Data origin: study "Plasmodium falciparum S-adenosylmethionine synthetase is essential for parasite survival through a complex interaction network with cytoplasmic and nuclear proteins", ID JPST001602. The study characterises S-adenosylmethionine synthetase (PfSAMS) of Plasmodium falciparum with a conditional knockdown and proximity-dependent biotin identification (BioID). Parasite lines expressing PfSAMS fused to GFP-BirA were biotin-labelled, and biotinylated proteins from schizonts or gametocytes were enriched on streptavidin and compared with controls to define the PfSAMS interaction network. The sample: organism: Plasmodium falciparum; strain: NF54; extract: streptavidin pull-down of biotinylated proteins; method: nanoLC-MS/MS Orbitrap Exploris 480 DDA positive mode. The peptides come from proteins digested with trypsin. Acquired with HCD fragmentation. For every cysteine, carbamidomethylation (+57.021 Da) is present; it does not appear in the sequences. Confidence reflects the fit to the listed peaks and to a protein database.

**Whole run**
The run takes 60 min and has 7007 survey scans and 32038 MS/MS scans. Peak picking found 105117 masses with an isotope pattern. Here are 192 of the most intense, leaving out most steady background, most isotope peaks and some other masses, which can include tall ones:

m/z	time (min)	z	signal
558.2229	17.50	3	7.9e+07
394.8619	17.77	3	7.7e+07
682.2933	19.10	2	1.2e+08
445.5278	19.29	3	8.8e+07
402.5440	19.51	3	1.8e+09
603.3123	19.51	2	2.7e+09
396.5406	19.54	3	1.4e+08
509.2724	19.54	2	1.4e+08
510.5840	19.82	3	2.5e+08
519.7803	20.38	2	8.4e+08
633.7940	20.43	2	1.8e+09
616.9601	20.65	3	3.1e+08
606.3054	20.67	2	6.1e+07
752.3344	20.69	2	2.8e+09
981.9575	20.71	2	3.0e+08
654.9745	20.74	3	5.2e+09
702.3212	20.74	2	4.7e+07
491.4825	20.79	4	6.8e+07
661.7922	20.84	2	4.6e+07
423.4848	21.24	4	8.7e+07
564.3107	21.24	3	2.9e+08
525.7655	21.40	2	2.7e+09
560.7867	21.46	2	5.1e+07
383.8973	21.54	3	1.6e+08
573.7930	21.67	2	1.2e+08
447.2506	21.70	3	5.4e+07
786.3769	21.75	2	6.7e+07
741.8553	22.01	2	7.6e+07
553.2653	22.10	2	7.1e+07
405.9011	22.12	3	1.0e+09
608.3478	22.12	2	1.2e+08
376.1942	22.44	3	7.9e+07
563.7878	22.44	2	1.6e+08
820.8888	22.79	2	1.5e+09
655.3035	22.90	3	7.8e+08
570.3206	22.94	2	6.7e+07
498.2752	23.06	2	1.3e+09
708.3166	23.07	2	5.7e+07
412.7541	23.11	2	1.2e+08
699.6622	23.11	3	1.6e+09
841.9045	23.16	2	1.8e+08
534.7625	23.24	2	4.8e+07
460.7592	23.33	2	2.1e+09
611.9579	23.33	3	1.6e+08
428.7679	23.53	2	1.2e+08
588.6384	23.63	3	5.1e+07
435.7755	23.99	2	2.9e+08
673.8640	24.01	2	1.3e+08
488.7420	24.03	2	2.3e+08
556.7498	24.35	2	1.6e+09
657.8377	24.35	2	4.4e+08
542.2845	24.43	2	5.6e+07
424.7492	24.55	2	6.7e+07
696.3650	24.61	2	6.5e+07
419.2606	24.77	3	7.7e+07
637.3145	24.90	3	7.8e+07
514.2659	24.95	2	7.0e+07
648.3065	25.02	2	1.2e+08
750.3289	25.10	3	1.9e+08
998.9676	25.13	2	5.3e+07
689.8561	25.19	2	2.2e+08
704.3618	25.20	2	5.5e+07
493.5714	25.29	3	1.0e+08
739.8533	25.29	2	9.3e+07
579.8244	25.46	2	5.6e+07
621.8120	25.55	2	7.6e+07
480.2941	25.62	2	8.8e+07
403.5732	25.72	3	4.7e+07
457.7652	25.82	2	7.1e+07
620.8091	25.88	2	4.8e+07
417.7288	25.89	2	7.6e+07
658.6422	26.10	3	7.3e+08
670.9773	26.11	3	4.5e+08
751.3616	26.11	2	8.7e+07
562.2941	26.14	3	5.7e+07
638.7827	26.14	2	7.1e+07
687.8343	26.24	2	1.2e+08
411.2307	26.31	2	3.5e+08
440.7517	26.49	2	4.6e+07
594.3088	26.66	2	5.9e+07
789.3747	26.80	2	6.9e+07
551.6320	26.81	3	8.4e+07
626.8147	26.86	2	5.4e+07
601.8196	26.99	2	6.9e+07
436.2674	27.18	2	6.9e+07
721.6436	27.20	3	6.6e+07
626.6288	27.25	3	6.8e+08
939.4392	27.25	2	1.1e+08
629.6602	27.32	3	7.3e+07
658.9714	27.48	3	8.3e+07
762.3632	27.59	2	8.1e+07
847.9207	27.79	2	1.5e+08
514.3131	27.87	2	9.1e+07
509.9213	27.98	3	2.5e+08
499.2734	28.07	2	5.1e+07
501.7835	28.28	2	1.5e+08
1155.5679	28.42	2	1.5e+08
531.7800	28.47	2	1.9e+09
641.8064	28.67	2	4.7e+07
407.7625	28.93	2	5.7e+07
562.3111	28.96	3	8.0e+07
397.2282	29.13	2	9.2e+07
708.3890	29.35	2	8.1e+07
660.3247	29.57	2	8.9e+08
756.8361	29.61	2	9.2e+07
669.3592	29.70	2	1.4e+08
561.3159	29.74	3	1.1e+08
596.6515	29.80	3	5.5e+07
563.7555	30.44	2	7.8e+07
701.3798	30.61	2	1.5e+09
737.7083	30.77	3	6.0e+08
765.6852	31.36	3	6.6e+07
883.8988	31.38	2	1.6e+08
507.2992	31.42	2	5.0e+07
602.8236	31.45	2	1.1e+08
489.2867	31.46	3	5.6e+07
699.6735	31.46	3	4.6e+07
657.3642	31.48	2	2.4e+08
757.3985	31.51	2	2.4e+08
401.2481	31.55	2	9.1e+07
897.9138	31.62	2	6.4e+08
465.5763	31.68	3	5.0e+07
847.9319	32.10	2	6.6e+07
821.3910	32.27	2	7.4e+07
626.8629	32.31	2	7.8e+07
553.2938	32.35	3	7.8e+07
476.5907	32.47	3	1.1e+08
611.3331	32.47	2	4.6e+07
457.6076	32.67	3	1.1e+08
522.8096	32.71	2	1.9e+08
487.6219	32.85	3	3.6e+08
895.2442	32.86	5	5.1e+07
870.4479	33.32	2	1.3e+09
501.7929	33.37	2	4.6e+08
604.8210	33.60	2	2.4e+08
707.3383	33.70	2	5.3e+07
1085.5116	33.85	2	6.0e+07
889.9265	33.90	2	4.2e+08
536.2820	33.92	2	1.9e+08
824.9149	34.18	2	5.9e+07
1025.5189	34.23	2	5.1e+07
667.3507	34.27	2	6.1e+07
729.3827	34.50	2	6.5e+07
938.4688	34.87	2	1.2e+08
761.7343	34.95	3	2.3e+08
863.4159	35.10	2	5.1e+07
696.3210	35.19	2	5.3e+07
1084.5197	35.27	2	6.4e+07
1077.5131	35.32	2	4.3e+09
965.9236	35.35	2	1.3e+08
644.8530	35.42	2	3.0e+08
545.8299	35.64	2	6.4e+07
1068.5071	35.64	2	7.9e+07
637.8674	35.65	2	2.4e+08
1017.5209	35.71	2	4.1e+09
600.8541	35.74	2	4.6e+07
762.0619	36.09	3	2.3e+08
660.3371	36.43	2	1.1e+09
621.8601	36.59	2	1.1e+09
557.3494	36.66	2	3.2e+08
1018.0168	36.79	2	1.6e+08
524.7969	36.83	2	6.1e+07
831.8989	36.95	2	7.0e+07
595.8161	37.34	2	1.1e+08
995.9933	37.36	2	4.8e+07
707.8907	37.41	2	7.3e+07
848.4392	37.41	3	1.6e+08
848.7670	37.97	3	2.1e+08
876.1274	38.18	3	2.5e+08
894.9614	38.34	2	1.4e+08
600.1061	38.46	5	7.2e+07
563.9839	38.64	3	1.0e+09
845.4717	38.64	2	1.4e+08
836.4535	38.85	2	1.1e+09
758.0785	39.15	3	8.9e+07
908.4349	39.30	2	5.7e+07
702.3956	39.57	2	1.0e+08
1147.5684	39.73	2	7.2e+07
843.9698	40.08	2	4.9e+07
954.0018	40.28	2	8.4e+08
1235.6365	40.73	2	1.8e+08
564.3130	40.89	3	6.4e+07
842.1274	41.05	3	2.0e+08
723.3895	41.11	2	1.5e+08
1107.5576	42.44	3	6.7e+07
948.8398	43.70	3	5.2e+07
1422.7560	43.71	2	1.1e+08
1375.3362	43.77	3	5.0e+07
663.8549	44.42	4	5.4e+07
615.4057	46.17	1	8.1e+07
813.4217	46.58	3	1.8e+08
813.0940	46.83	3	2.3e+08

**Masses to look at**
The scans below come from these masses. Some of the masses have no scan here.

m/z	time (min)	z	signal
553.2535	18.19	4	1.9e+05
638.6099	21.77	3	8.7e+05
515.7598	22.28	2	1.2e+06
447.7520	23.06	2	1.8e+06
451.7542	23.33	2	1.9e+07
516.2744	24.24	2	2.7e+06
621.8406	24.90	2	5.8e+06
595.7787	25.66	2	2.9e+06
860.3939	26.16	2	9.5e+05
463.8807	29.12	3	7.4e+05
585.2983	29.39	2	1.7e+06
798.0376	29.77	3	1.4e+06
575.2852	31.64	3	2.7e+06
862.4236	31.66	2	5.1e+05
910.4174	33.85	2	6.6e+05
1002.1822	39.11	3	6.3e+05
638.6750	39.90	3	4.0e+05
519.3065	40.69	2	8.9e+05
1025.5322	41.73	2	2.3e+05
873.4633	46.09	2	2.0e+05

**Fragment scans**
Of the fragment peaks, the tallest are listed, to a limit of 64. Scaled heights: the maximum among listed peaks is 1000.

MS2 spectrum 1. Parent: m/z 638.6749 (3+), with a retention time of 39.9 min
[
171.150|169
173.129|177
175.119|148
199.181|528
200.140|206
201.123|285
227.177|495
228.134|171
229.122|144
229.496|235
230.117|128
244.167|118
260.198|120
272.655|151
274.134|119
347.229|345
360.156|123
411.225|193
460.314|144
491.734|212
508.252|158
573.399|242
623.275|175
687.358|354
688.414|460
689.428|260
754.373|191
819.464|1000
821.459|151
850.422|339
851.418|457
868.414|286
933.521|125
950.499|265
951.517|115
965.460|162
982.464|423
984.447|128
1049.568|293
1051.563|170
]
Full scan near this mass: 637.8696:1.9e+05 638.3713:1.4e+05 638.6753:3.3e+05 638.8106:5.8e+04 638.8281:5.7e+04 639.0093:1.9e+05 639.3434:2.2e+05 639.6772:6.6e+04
Ion assignments: 260.198 y_2 +IK; 347.229 y_3 +S; 460.314 y_4 +I; 573.399 y_5 +I; 819.464 y_7 +MD; 229.122 b_2 +EV; 754.373 b_7; 868.414 b_8 +N; 982.464 b_9 +N; 491.734 b_9^2; 623.275 b_6-18; 201.123 a_2; 199.181 internal-II-28; 200.140 internal-LN-28; 227.177 internal-II; 228.134 internal-LN; 360.156 internal-LMD
First choice: EVHTSSLNNLMDIISIK
Est. probability: 99%

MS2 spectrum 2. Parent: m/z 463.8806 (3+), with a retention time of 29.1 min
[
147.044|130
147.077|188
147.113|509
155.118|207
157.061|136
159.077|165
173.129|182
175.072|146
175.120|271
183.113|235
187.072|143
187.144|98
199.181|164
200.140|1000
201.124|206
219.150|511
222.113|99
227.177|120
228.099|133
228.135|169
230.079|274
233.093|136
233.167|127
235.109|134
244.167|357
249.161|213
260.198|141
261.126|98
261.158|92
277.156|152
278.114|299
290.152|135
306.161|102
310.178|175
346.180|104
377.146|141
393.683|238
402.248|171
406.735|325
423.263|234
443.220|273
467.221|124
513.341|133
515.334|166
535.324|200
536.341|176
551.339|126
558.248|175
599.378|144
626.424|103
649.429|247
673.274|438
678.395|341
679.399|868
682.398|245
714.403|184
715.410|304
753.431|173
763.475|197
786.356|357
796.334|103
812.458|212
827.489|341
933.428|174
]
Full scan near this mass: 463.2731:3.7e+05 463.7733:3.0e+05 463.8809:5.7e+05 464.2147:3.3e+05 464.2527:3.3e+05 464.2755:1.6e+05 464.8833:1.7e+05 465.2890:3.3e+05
Ion assignments: 175.120 y_1 +R; 306.161 y_2 +M; 443.220 y_3 +H; 222.113 y_3^2; 558.248 y_4 +D; 673.274 y_5 +D; 786.356 y_6 +L; 393.683 y_6^2; 933.428 y_7 +F; 467.221 y_7^2; 228.135 b_2 +NI; 200.140 a_2; 377.146 internal-NDF
First choice: NINDFLDDHMR
Est. probability: 99%

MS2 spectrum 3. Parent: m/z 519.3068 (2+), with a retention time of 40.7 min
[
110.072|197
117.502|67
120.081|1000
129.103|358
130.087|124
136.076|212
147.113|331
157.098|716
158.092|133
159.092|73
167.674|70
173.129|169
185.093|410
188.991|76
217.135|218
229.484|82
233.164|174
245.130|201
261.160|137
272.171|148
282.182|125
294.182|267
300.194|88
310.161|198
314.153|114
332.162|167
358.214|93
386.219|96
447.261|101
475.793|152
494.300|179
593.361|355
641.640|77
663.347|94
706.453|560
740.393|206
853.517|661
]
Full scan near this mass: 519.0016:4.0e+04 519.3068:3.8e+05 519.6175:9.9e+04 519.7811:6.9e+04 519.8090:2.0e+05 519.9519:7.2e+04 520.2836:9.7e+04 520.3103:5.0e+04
Ion assignments: 147.113 y_1 +K; 294.182 y_2 +F; 494.300 y_4 +SL; 593.361 y_5 +V; 706.453 y_6 +L; 853.517 y_7 +F; 475.793 y_8^2 +P; 185.093 b_2 +SP; 332.162 b_3 +F; 129.103 y_1-18; 130.087 y_1-17; 314.153 b_3-18; 157.098 a_2; 217.135 internal-PF-28; 233.164 internal-FL-28; 245.130 internal-PF; 261.160 internal-FL; 282.182 internal-LVS-18; 300.194 internal-LVS; 358.214 internal-PFL; 447.261 internal-FLVS; 120.081 Imm-F
First choice: SPFLVSLFK
Est. probability: 99%

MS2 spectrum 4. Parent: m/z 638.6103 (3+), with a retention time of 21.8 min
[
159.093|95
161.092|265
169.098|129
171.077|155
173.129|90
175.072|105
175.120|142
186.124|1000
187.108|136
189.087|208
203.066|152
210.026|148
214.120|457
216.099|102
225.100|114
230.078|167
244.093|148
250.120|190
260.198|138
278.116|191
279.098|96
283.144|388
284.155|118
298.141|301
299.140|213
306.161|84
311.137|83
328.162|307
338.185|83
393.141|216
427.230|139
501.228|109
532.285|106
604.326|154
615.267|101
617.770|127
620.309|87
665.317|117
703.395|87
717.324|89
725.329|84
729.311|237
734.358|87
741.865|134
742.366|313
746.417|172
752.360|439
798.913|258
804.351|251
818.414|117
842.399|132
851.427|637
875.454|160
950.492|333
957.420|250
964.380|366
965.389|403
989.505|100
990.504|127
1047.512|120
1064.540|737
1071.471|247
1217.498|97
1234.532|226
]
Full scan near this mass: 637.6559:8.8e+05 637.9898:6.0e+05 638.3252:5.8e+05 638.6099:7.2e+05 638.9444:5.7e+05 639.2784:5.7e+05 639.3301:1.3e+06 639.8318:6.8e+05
Ion assignments: 501.228 y_4; 615.267 y_5 +N; 729.311 y_6 +N; 842.399 y_7 +L; 957.420 y_8 +D; 1071.471 y_9 +N; 1234.532 y_10 +Y; 617.770 y_10^2; 189.087 b_2 +ST; 1217.498 y_10-17; 171.077 b_2-18; 161.092 a_2
First choice: STNYDVYNDLNNCGHK
Est. probability: 99%
Likely also present: NVNVVSNEQFK (2+), giving 214.120 b_2; 328.162 b_3; 427.230 b_4; 752.360 y_6; 851.427 y_7; 950.492 y_8; 1064.540 y_9

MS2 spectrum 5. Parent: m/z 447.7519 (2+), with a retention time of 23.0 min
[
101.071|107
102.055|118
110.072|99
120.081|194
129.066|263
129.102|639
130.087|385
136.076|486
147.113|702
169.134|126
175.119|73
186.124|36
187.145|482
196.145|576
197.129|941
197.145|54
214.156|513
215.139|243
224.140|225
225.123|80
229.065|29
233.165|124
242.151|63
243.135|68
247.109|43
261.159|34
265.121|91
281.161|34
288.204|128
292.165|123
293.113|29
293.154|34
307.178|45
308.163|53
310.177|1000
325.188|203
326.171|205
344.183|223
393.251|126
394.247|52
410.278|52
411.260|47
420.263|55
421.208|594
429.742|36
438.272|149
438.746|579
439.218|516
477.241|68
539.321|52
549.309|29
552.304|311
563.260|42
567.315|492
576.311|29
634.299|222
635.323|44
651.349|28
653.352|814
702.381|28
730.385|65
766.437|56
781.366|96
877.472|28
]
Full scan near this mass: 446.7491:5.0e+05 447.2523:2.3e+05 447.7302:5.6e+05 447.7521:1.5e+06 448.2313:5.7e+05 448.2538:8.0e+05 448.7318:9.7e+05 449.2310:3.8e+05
Ion assignments: 147.113 y_1 +K; 310.177 y_2 +Y; 439.218 y_3 +E; 552.304 y_4 +I; 653.352 y_5 +T; 766.437 y_6 +I; 242.151 b_2 +QI; 129.102 y_1-18; 130.087 y_1-17; 292.165 y_2-18; 293.154 y_2-17; 421.208 y_3-18; 224.140 b_2-18; 225.123 b_2-17; 325.188 b_3-18; 326.171 b_3-17; 438.272 b_4-18; 567.315 b_5-18; 730.385 b_6-18; 101.071 a_1; 214.156 a_2; 438.746 prec-18^2; 187.145 internal-IT-28; 197.129 internal-IT-18; 215.139 internal-IT; 243.135 internal-IE; 265.121 internal-EY-28; 293.113 internal-EY; 344.183 internal-TIE; 102.055 Imm-E; 136.076 Imm-Y
First choice: QITIEYK
Est. probability: 85%
Not ruled out: QITLEYK (confidence 15%)
I/L variants: identical fragment masses.

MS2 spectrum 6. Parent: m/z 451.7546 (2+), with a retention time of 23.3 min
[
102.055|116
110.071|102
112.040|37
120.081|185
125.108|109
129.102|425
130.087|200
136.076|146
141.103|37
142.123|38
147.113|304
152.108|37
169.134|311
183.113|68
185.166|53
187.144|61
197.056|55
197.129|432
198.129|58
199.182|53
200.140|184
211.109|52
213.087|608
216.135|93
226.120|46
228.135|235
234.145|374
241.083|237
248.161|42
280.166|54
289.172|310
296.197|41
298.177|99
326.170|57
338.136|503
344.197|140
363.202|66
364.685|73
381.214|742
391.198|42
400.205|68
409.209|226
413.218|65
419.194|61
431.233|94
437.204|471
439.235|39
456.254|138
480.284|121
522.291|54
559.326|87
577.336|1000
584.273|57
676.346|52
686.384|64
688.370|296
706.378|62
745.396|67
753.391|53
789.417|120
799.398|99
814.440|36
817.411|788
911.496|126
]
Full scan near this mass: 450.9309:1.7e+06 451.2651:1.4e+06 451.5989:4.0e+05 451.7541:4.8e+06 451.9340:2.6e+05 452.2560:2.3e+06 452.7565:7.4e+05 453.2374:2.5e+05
Ion assignments: 147.113 y_1 +K; 234.145 y_2 +S; 577.336 y_5 +KNT; 289.172 y_5^2; 112.040 b_1 +[-17.0265]-Q; 213.087 b_2 +T; 326.170 b_3 +L; 129.102 y_1-18; 130.087 y_1-17; 216.135 y_2-18; 431.233 y_4-18; 559.326 y_5-18; 280.166 y_5-18^2; 298.177 a_3
First choice: [-17.0265]-QTLKNTSK
Est. probability: 30%
Not ruled out: another sequence or form (confidence 70%)

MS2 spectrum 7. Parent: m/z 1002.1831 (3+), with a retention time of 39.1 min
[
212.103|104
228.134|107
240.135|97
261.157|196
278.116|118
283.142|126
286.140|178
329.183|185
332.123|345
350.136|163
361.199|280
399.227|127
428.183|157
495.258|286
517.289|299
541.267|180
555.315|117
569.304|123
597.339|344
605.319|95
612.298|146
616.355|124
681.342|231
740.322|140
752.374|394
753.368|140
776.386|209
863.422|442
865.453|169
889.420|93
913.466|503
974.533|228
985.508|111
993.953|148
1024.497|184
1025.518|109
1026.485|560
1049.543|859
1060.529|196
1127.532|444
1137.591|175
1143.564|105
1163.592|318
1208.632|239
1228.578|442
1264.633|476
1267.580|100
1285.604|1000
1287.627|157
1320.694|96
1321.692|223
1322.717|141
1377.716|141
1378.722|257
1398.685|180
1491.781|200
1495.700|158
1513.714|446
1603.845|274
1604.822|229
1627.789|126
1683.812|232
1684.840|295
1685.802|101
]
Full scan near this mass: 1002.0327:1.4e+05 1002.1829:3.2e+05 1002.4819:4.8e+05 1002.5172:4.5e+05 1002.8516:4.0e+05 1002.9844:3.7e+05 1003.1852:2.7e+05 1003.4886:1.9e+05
Ion assignments: 361.199 y_2 +WR; 517.289 y_4 +GV; 616.355 y_5 +V; 776.386 y_6 +C; 863.422 y_7 +S; 1026.485 y_8 +Y; 1127.532 y_9 +T; 1228.578 y_10 +T; 1285.604 y_11 +G; 1398.685 y_12 +L; 1513.714 y_13 +D; 1683.812 y_15 +GI; 597.339 b_6; 1024.497 b_10; 1137.591 b_11 +I; 569.304 b_11^2; 1208.632 b_12 +A; 1378.722 b_14 +IG; 1267.580 y_11-18; 1495.700 y_13-18; 1264.633 b_25-17^2; 212.103 internal-PN; 228.134 internal-NL; 286.140 internal-GID; 399.227 internal-IGID; 612.298 internal-PESNIA
First choice: GSKPNLPESNIAIGIDLGTTYSCVGVWR
Est. probability: 99%
Likely also present: DSFYNLTNPSIAWSFNK (2+), giving 261.157 y_2; 350.136 b_3; 495.258 y_4; 740.322 b_6; 752.374 y_6; 865.453 y_7; 1049.543 y_9; 1163.592 y_10; 1377.716 y_12

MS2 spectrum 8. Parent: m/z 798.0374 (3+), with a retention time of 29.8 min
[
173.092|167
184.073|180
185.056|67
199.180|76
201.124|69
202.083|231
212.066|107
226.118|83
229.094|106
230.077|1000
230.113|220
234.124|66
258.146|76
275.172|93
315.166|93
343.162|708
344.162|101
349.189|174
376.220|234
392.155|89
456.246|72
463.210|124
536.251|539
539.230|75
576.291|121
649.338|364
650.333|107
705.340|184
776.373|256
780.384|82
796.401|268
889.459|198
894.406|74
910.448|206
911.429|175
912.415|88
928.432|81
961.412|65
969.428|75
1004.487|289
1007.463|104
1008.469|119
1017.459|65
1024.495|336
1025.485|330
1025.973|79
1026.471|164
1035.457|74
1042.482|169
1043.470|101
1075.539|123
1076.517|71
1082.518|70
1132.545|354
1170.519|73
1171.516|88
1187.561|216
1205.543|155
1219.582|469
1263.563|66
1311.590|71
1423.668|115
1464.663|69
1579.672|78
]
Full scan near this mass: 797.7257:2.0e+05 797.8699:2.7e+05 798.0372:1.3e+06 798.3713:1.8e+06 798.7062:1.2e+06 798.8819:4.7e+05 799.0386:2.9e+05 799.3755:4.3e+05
Ion assignments: 275.172 y_2 +QK; 376.220 y_3 +T; 536.251 y_4 +C; 649.338 y_5 +I; 796.401 y_6 +F; 910.448 y_7 +N; 1024.495 y_8 +N; 1187.561 y_9 +Y; 1464.663 y_11 +NY; 1579.672 y_12 +D; 911.429 y_14^2 +NK; 1025.485 y_16^2 +LD; 230.077 b_2 +ND; 343.162 b_3 +L; 456.246 b_4 +L; 928.432 b_8; 1042.482 b_9 +N; 1205.543 b_10 +Y; 258.146 y_2-17; 1007.463 y_8-17; 1170.519 y_9-17; 212.066 b_2-18; 202.083 a_2; 315.166 a_3; 229.094 internal-NN; 392.155 internal-YNN; 539.230 internal-YNNF; 1008.469 y_8-17 M+1; 1171.516 y_9-17 M+1
First choice: NDLLDNKDNYYNNFICTQK
Est. probability: 99%
Likely also present: TAGFSGADLAELCQR (2+), giving 173.092 b_2; 230.113 b_3; 463.210 y_3; 576.291 y_4; 705.340 y_5; 776.373 y_6; 889.459 y_7; 1004.487 y_8; 1132.545 y_10; 1219.582 y_11; 1423.668 y_13

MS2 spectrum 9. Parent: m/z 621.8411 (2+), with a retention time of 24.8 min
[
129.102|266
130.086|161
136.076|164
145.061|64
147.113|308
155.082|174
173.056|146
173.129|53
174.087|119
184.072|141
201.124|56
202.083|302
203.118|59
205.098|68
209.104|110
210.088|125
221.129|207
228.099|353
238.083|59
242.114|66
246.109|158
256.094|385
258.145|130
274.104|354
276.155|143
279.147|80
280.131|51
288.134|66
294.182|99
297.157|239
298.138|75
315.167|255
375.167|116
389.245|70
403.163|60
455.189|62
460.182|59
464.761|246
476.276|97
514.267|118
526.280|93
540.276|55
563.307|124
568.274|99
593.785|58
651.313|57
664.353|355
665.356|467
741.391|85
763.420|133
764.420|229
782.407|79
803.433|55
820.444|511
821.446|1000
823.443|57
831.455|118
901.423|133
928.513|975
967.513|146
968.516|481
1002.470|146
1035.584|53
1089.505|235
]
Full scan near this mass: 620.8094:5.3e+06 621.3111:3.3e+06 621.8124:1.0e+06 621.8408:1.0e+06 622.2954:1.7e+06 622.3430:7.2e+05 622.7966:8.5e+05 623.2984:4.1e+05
Ion assignments: 147.113 y_1 +K; 831.455 y_8; 928.513 y_9 +P; 464.761 y_9^2; 202.083 b_2 +NS; 315.167 b_3 +I; 129.102 y_1-18; 130.086 y_1-17; 184.072 b_2-18; 297.157 b_3-18; 298.138 b_3-17; 174.087 a_2; 455.189 internal-PGGEN; 568.274 internal-PGGENI
First choice: NSIPGGENITLK
Est. probability: 90%
Likely also present: GPSTCNLGYFK (2+), giving 155.082 b_2; 242.114 b_3; 294.182 y_2; 514.267 y_4; 741.391 y_6; 901.423 y_7; 1002.470 y_8; 1089.505 y_9

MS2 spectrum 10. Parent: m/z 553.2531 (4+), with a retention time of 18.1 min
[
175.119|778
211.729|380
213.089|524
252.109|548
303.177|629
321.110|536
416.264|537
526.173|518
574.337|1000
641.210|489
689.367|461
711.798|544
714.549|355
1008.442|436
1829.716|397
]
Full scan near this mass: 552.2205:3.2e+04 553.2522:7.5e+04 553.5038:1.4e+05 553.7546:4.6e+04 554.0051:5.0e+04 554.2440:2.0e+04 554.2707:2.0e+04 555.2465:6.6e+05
Ion assignments: 175.119 y_1 +R; 303.177 y_2 +Q; 416.264 y_3 +I; 574.337 y_5 +GT; 689.367 y_6 +D; 526.173 b_4; 641.210 b_5 +D; 321.110 b_5^2; 711.798 b_12^2; 252.109 internal-NH
First choice: CNHNDVMVNHSNVDGTIQR
Est. probability: 90%

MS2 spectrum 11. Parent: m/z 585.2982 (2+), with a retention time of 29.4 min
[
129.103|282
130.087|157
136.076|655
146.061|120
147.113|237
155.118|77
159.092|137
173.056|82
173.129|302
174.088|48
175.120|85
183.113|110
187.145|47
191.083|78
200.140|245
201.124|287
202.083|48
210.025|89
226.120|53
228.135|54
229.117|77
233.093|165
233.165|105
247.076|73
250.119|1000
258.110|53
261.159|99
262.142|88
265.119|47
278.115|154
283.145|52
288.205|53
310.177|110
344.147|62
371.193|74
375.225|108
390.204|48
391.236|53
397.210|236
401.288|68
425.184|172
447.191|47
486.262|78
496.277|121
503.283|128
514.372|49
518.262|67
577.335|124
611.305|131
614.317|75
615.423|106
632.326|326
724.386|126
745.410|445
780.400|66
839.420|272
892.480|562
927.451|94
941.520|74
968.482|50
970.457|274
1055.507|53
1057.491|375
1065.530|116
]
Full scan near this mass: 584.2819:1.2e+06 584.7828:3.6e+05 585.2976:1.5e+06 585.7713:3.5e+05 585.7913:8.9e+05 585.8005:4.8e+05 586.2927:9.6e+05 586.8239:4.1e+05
Ion assignments: 147.113 y_1 +K; 262.142 y_2 +D; 375.225 y_3 +L; 503.283 y_4 +Q; 632.326 y_5 +E; 745.410 y_6 +I; 892.480 y_7 +F; 278.115 b_2 +NY; 425.184 b_3 +F; 129.103 y_1-18; 130.087 y_1-17; 486.262 y_4-17; 614.317 y_5-18; 250.119 a_2; 201.124 internal-LD-28; 229.117 internal-LD; 233.165 internal-FI-28; 258.110 internal-EQ; 261.159 internal-FI; 371.193 internal-IEQ; 390.204 internal-FIE; 518.262 internal-FIEQ; 136.076 Imm-Y
First choice: NYFIEQLDK
Est. probability: 99%

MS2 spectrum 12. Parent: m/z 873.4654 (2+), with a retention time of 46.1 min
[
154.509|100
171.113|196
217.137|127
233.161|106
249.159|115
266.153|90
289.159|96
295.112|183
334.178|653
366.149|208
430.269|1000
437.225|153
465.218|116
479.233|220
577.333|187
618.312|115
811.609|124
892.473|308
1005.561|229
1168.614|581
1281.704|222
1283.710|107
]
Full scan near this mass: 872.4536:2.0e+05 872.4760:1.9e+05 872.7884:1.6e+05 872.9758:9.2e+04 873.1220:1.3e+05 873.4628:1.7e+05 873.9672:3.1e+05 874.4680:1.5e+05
Ion assignments: 430.269 y_4; 577.333 y_5 +F; 892.473 y_8 +DSL; 1005.561 y_9 +L; 1168.614 y_10 +Y; 1281.704 y_11 +I; 171.113 b_2 +VA; 334.178 b_3 +Y; 465.218 b_4 +M; 437.225 a_4; 295.112 internal-YM; 366.149 internal-AYM; 479.233 internal-AYMI
First choice: VAYMIYLDSLFPSVK
Est. probability: 99%

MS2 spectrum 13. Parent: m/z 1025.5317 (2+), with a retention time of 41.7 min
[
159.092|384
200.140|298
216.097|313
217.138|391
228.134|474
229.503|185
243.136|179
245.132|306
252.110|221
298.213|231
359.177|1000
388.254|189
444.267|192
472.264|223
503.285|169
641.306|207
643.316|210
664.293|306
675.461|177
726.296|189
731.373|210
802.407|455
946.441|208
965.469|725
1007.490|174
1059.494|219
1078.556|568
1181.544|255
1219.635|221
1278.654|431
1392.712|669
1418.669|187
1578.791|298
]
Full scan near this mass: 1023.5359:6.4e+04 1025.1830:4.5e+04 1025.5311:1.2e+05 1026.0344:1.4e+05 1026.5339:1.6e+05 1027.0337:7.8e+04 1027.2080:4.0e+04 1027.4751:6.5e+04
Ion assignments: 388.254 y_4; 503.285 y_5 +N[+0.9840]; 731.373 y_7 +NN; 802.407 y_8 +A; 965.469 y_9 +Y; 1078.556 y_10 +I; 1278.654 y_12 +SL; 1392.712 y_13 +N; 1578.791 y_14 +W; 245.132 b_2 +LM; 359.177 b_3 +N; 472.264 b_4 +L; 641.306 b_5-17; 217.138 a_2; 444.267 a_4; 200.140 internal-NL-28; 228.134 internal-NL; 159.092 Imm-W
First choice: LMNLWNSLIYANNN[+0.9840]GAIK
Est. probability: 95%

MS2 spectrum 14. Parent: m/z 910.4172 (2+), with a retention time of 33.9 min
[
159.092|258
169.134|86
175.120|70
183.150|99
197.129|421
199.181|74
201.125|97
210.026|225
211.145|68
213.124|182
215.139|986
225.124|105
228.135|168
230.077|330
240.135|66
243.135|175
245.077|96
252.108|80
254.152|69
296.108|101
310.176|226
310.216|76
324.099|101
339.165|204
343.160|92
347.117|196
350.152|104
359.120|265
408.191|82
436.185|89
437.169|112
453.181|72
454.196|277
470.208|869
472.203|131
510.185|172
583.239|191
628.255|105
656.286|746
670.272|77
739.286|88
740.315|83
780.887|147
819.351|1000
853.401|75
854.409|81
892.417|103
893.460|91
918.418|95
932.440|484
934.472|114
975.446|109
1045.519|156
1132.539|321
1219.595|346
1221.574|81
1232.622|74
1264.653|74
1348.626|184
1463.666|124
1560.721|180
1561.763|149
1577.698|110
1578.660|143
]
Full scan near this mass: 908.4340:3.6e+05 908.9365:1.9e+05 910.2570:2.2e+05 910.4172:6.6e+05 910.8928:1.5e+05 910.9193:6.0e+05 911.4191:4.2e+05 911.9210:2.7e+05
Ion assignments: 310.176 y_2 +YK; 470.208 y_3 +C; 656.286 y_4 +W; 819.351 y_5 +Y; 932.440 y_6 +I; 1045.519 y_7 +L; 1132.539 y_8 +S; 1219.595 y_9 +S; 1348.626 y_10 +E; 1463.666 y_11 +D; 1577.698 y_12 +N; 243.135 b_2 +EI; 472.203 b_4 +ND; 453.181 y_3-17; 225.124 b_2-18; 339.165 b_3-18; 454.196 b_4-18; 583.239 b_5-18; 670.272 b_6-18; 215.139 a_2; 201.125 internal-SL; 228.135 internal-IN; 230.077 internal-ND; 245.077 internal-DE; 343.160 internal-IND; 347.117 internal-WC; 350.152 internal-YW; 359.120 internal-NDE; 510.185 internal-YWC; 159.092 Imm-W
First choice: EINDESSLIYWCYK
Est. probability: 99%

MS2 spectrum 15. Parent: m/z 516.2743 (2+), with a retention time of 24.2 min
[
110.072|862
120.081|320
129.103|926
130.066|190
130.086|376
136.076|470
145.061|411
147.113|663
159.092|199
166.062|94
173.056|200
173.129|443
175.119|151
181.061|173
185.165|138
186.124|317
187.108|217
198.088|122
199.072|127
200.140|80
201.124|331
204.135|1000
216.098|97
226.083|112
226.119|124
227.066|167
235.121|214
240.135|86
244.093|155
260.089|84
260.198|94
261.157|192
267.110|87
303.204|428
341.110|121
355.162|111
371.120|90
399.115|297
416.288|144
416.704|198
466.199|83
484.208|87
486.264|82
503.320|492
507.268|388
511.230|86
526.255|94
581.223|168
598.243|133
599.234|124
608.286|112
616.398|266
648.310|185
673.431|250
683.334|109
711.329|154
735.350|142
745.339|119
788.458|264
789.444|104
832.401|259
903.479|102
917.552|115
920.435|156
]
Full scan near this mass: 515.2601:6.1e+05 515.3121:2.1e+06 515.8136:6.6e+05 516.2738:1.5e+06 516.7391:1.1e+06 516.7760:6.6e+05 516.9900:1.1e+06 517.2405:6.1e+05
Ion assignments: 147.113 y_1 +K; 204.135 y_2 +G; 303.204 y_3 +V; 416.288 y_4 +L; 503.320 y_5 +S; 616.398 y_6 +L; 673.431 y_7 +G; 788.458 y_8 +N[+0.9840]; 903.479 y_9 +D; 244.093 b_2 +QD; 129.103 y_1-18; 130.086 y_1-17; 186.124 y_2-18; 187.108 y_2-17; 226.083 b_2-18; 227.066 b_2-17; 341.110 b_3-18; 399.115 b_4-17; 598.243 b_6-18; 599.234 b_6-17; 711.329 b_7-18; 216.098 a_2; 507.268 prec-18^2; 145.061 internal-N[+0.9840]G-28; 173.056 internal-N[+0.9840]G; 173.129 internal-LS-28; 201.124 internal-LS
First choice: QDN[+0.9840]GLSLVGK
Est. probability: 99%

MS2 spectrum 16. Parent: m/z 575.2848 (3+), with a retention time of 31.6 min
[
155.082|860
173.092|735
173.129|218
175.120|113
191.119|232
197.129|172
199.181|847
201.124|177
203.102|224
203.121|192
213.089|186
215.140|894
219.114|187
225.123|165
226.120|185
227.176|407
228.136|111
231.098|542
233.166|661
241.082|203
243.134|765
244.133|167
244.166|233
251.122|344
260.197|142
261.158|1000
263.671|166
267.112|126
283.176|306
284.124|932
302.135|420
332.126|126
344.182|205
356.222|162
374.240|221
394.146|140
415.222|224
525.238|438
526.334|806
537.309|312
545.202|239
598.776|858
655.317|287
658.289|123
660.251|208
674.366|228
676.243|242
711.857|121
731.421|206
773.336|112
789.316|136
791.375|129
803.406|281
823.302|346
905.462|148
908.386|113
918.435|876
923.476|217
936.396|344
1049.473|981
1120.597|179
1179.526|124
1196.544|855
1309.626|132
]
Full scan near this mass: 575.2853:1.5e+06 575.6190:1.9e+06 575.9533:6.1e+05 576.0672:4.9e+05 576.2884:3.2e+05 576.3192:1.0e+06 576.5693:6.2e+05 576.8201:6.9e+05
Ion assignments: 261.158 y_2 +NK; 374.240 y_3 +I; 537.309 y_4 +Y; 674.366 y_5 +H; 803.406 y_6 +E; 918.435 y_7 +D; 1049.473 y_8 +M; 525.238 y_8^2; 1196.544 y_9 +F; 598.776 y_9^2; 1309.626 y_10 +I; 655.317 y_10^2; 711.857 y_11^2 +L; 173.092 b_2 +AT; 302.135 b_3 +E; 415.222 b_4 +L; 1179.526 y_9-17; 155.082 b_2-18; 284.124 b_3-18; 199.181 internal-LI-28; 203.102 internal-TE-28; 213.089 internal-TE-18; 215.140 internal-EL-28; 225.123 internal-EL-18; 227.176 internal-LI; 228.136 internal-IN; 231.098 internal-TE; 243.134 internal-EL; 344.182 internal-TEL; 394.146 internal-FMD; 545.202 internal-DEHY
First choice: ATELIFMDEHYINK
Est. probability: 99%

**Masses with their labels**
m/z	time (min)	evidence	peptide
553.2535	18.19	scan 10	CNHNDVMVNHSNVDGTIQR
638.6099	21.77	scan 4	STNYDVYNDLNNCGHK
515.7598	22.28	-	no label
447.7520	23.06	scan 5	QITIEYK
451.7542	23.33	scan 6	[-17.0265]-QTLKNTSK (only a guess)
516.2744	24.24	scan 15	QDN[+0.9840]GLSLVGK
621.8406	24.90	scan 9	NSIPGGENITLK
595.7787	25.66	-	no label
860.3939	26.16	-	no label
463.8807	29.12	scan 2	NINDFLDDHMR
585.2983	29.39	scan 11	NYFIEQLDK
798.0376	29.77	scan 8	NDLLDNKDNYYNNFICTQK
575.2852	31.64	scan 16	ATELIFMDEHYINK
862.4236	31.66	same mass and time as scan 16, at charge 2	ATELIFMDEHYINK
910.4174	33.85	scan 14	EINDESSLIYWCYK
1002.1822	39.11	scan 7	GSKPNLPESNIAIGIDLGTTYSCVGVWR
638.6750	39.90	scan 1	EVHTSSLNNLMDIISIK
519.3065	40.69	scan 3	SPFLVSLFK
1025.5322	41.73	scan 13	LMNLWNSLIYANNN[+0.9840]GAIK
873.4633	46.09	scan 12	VAYMIYLDSLFPSVK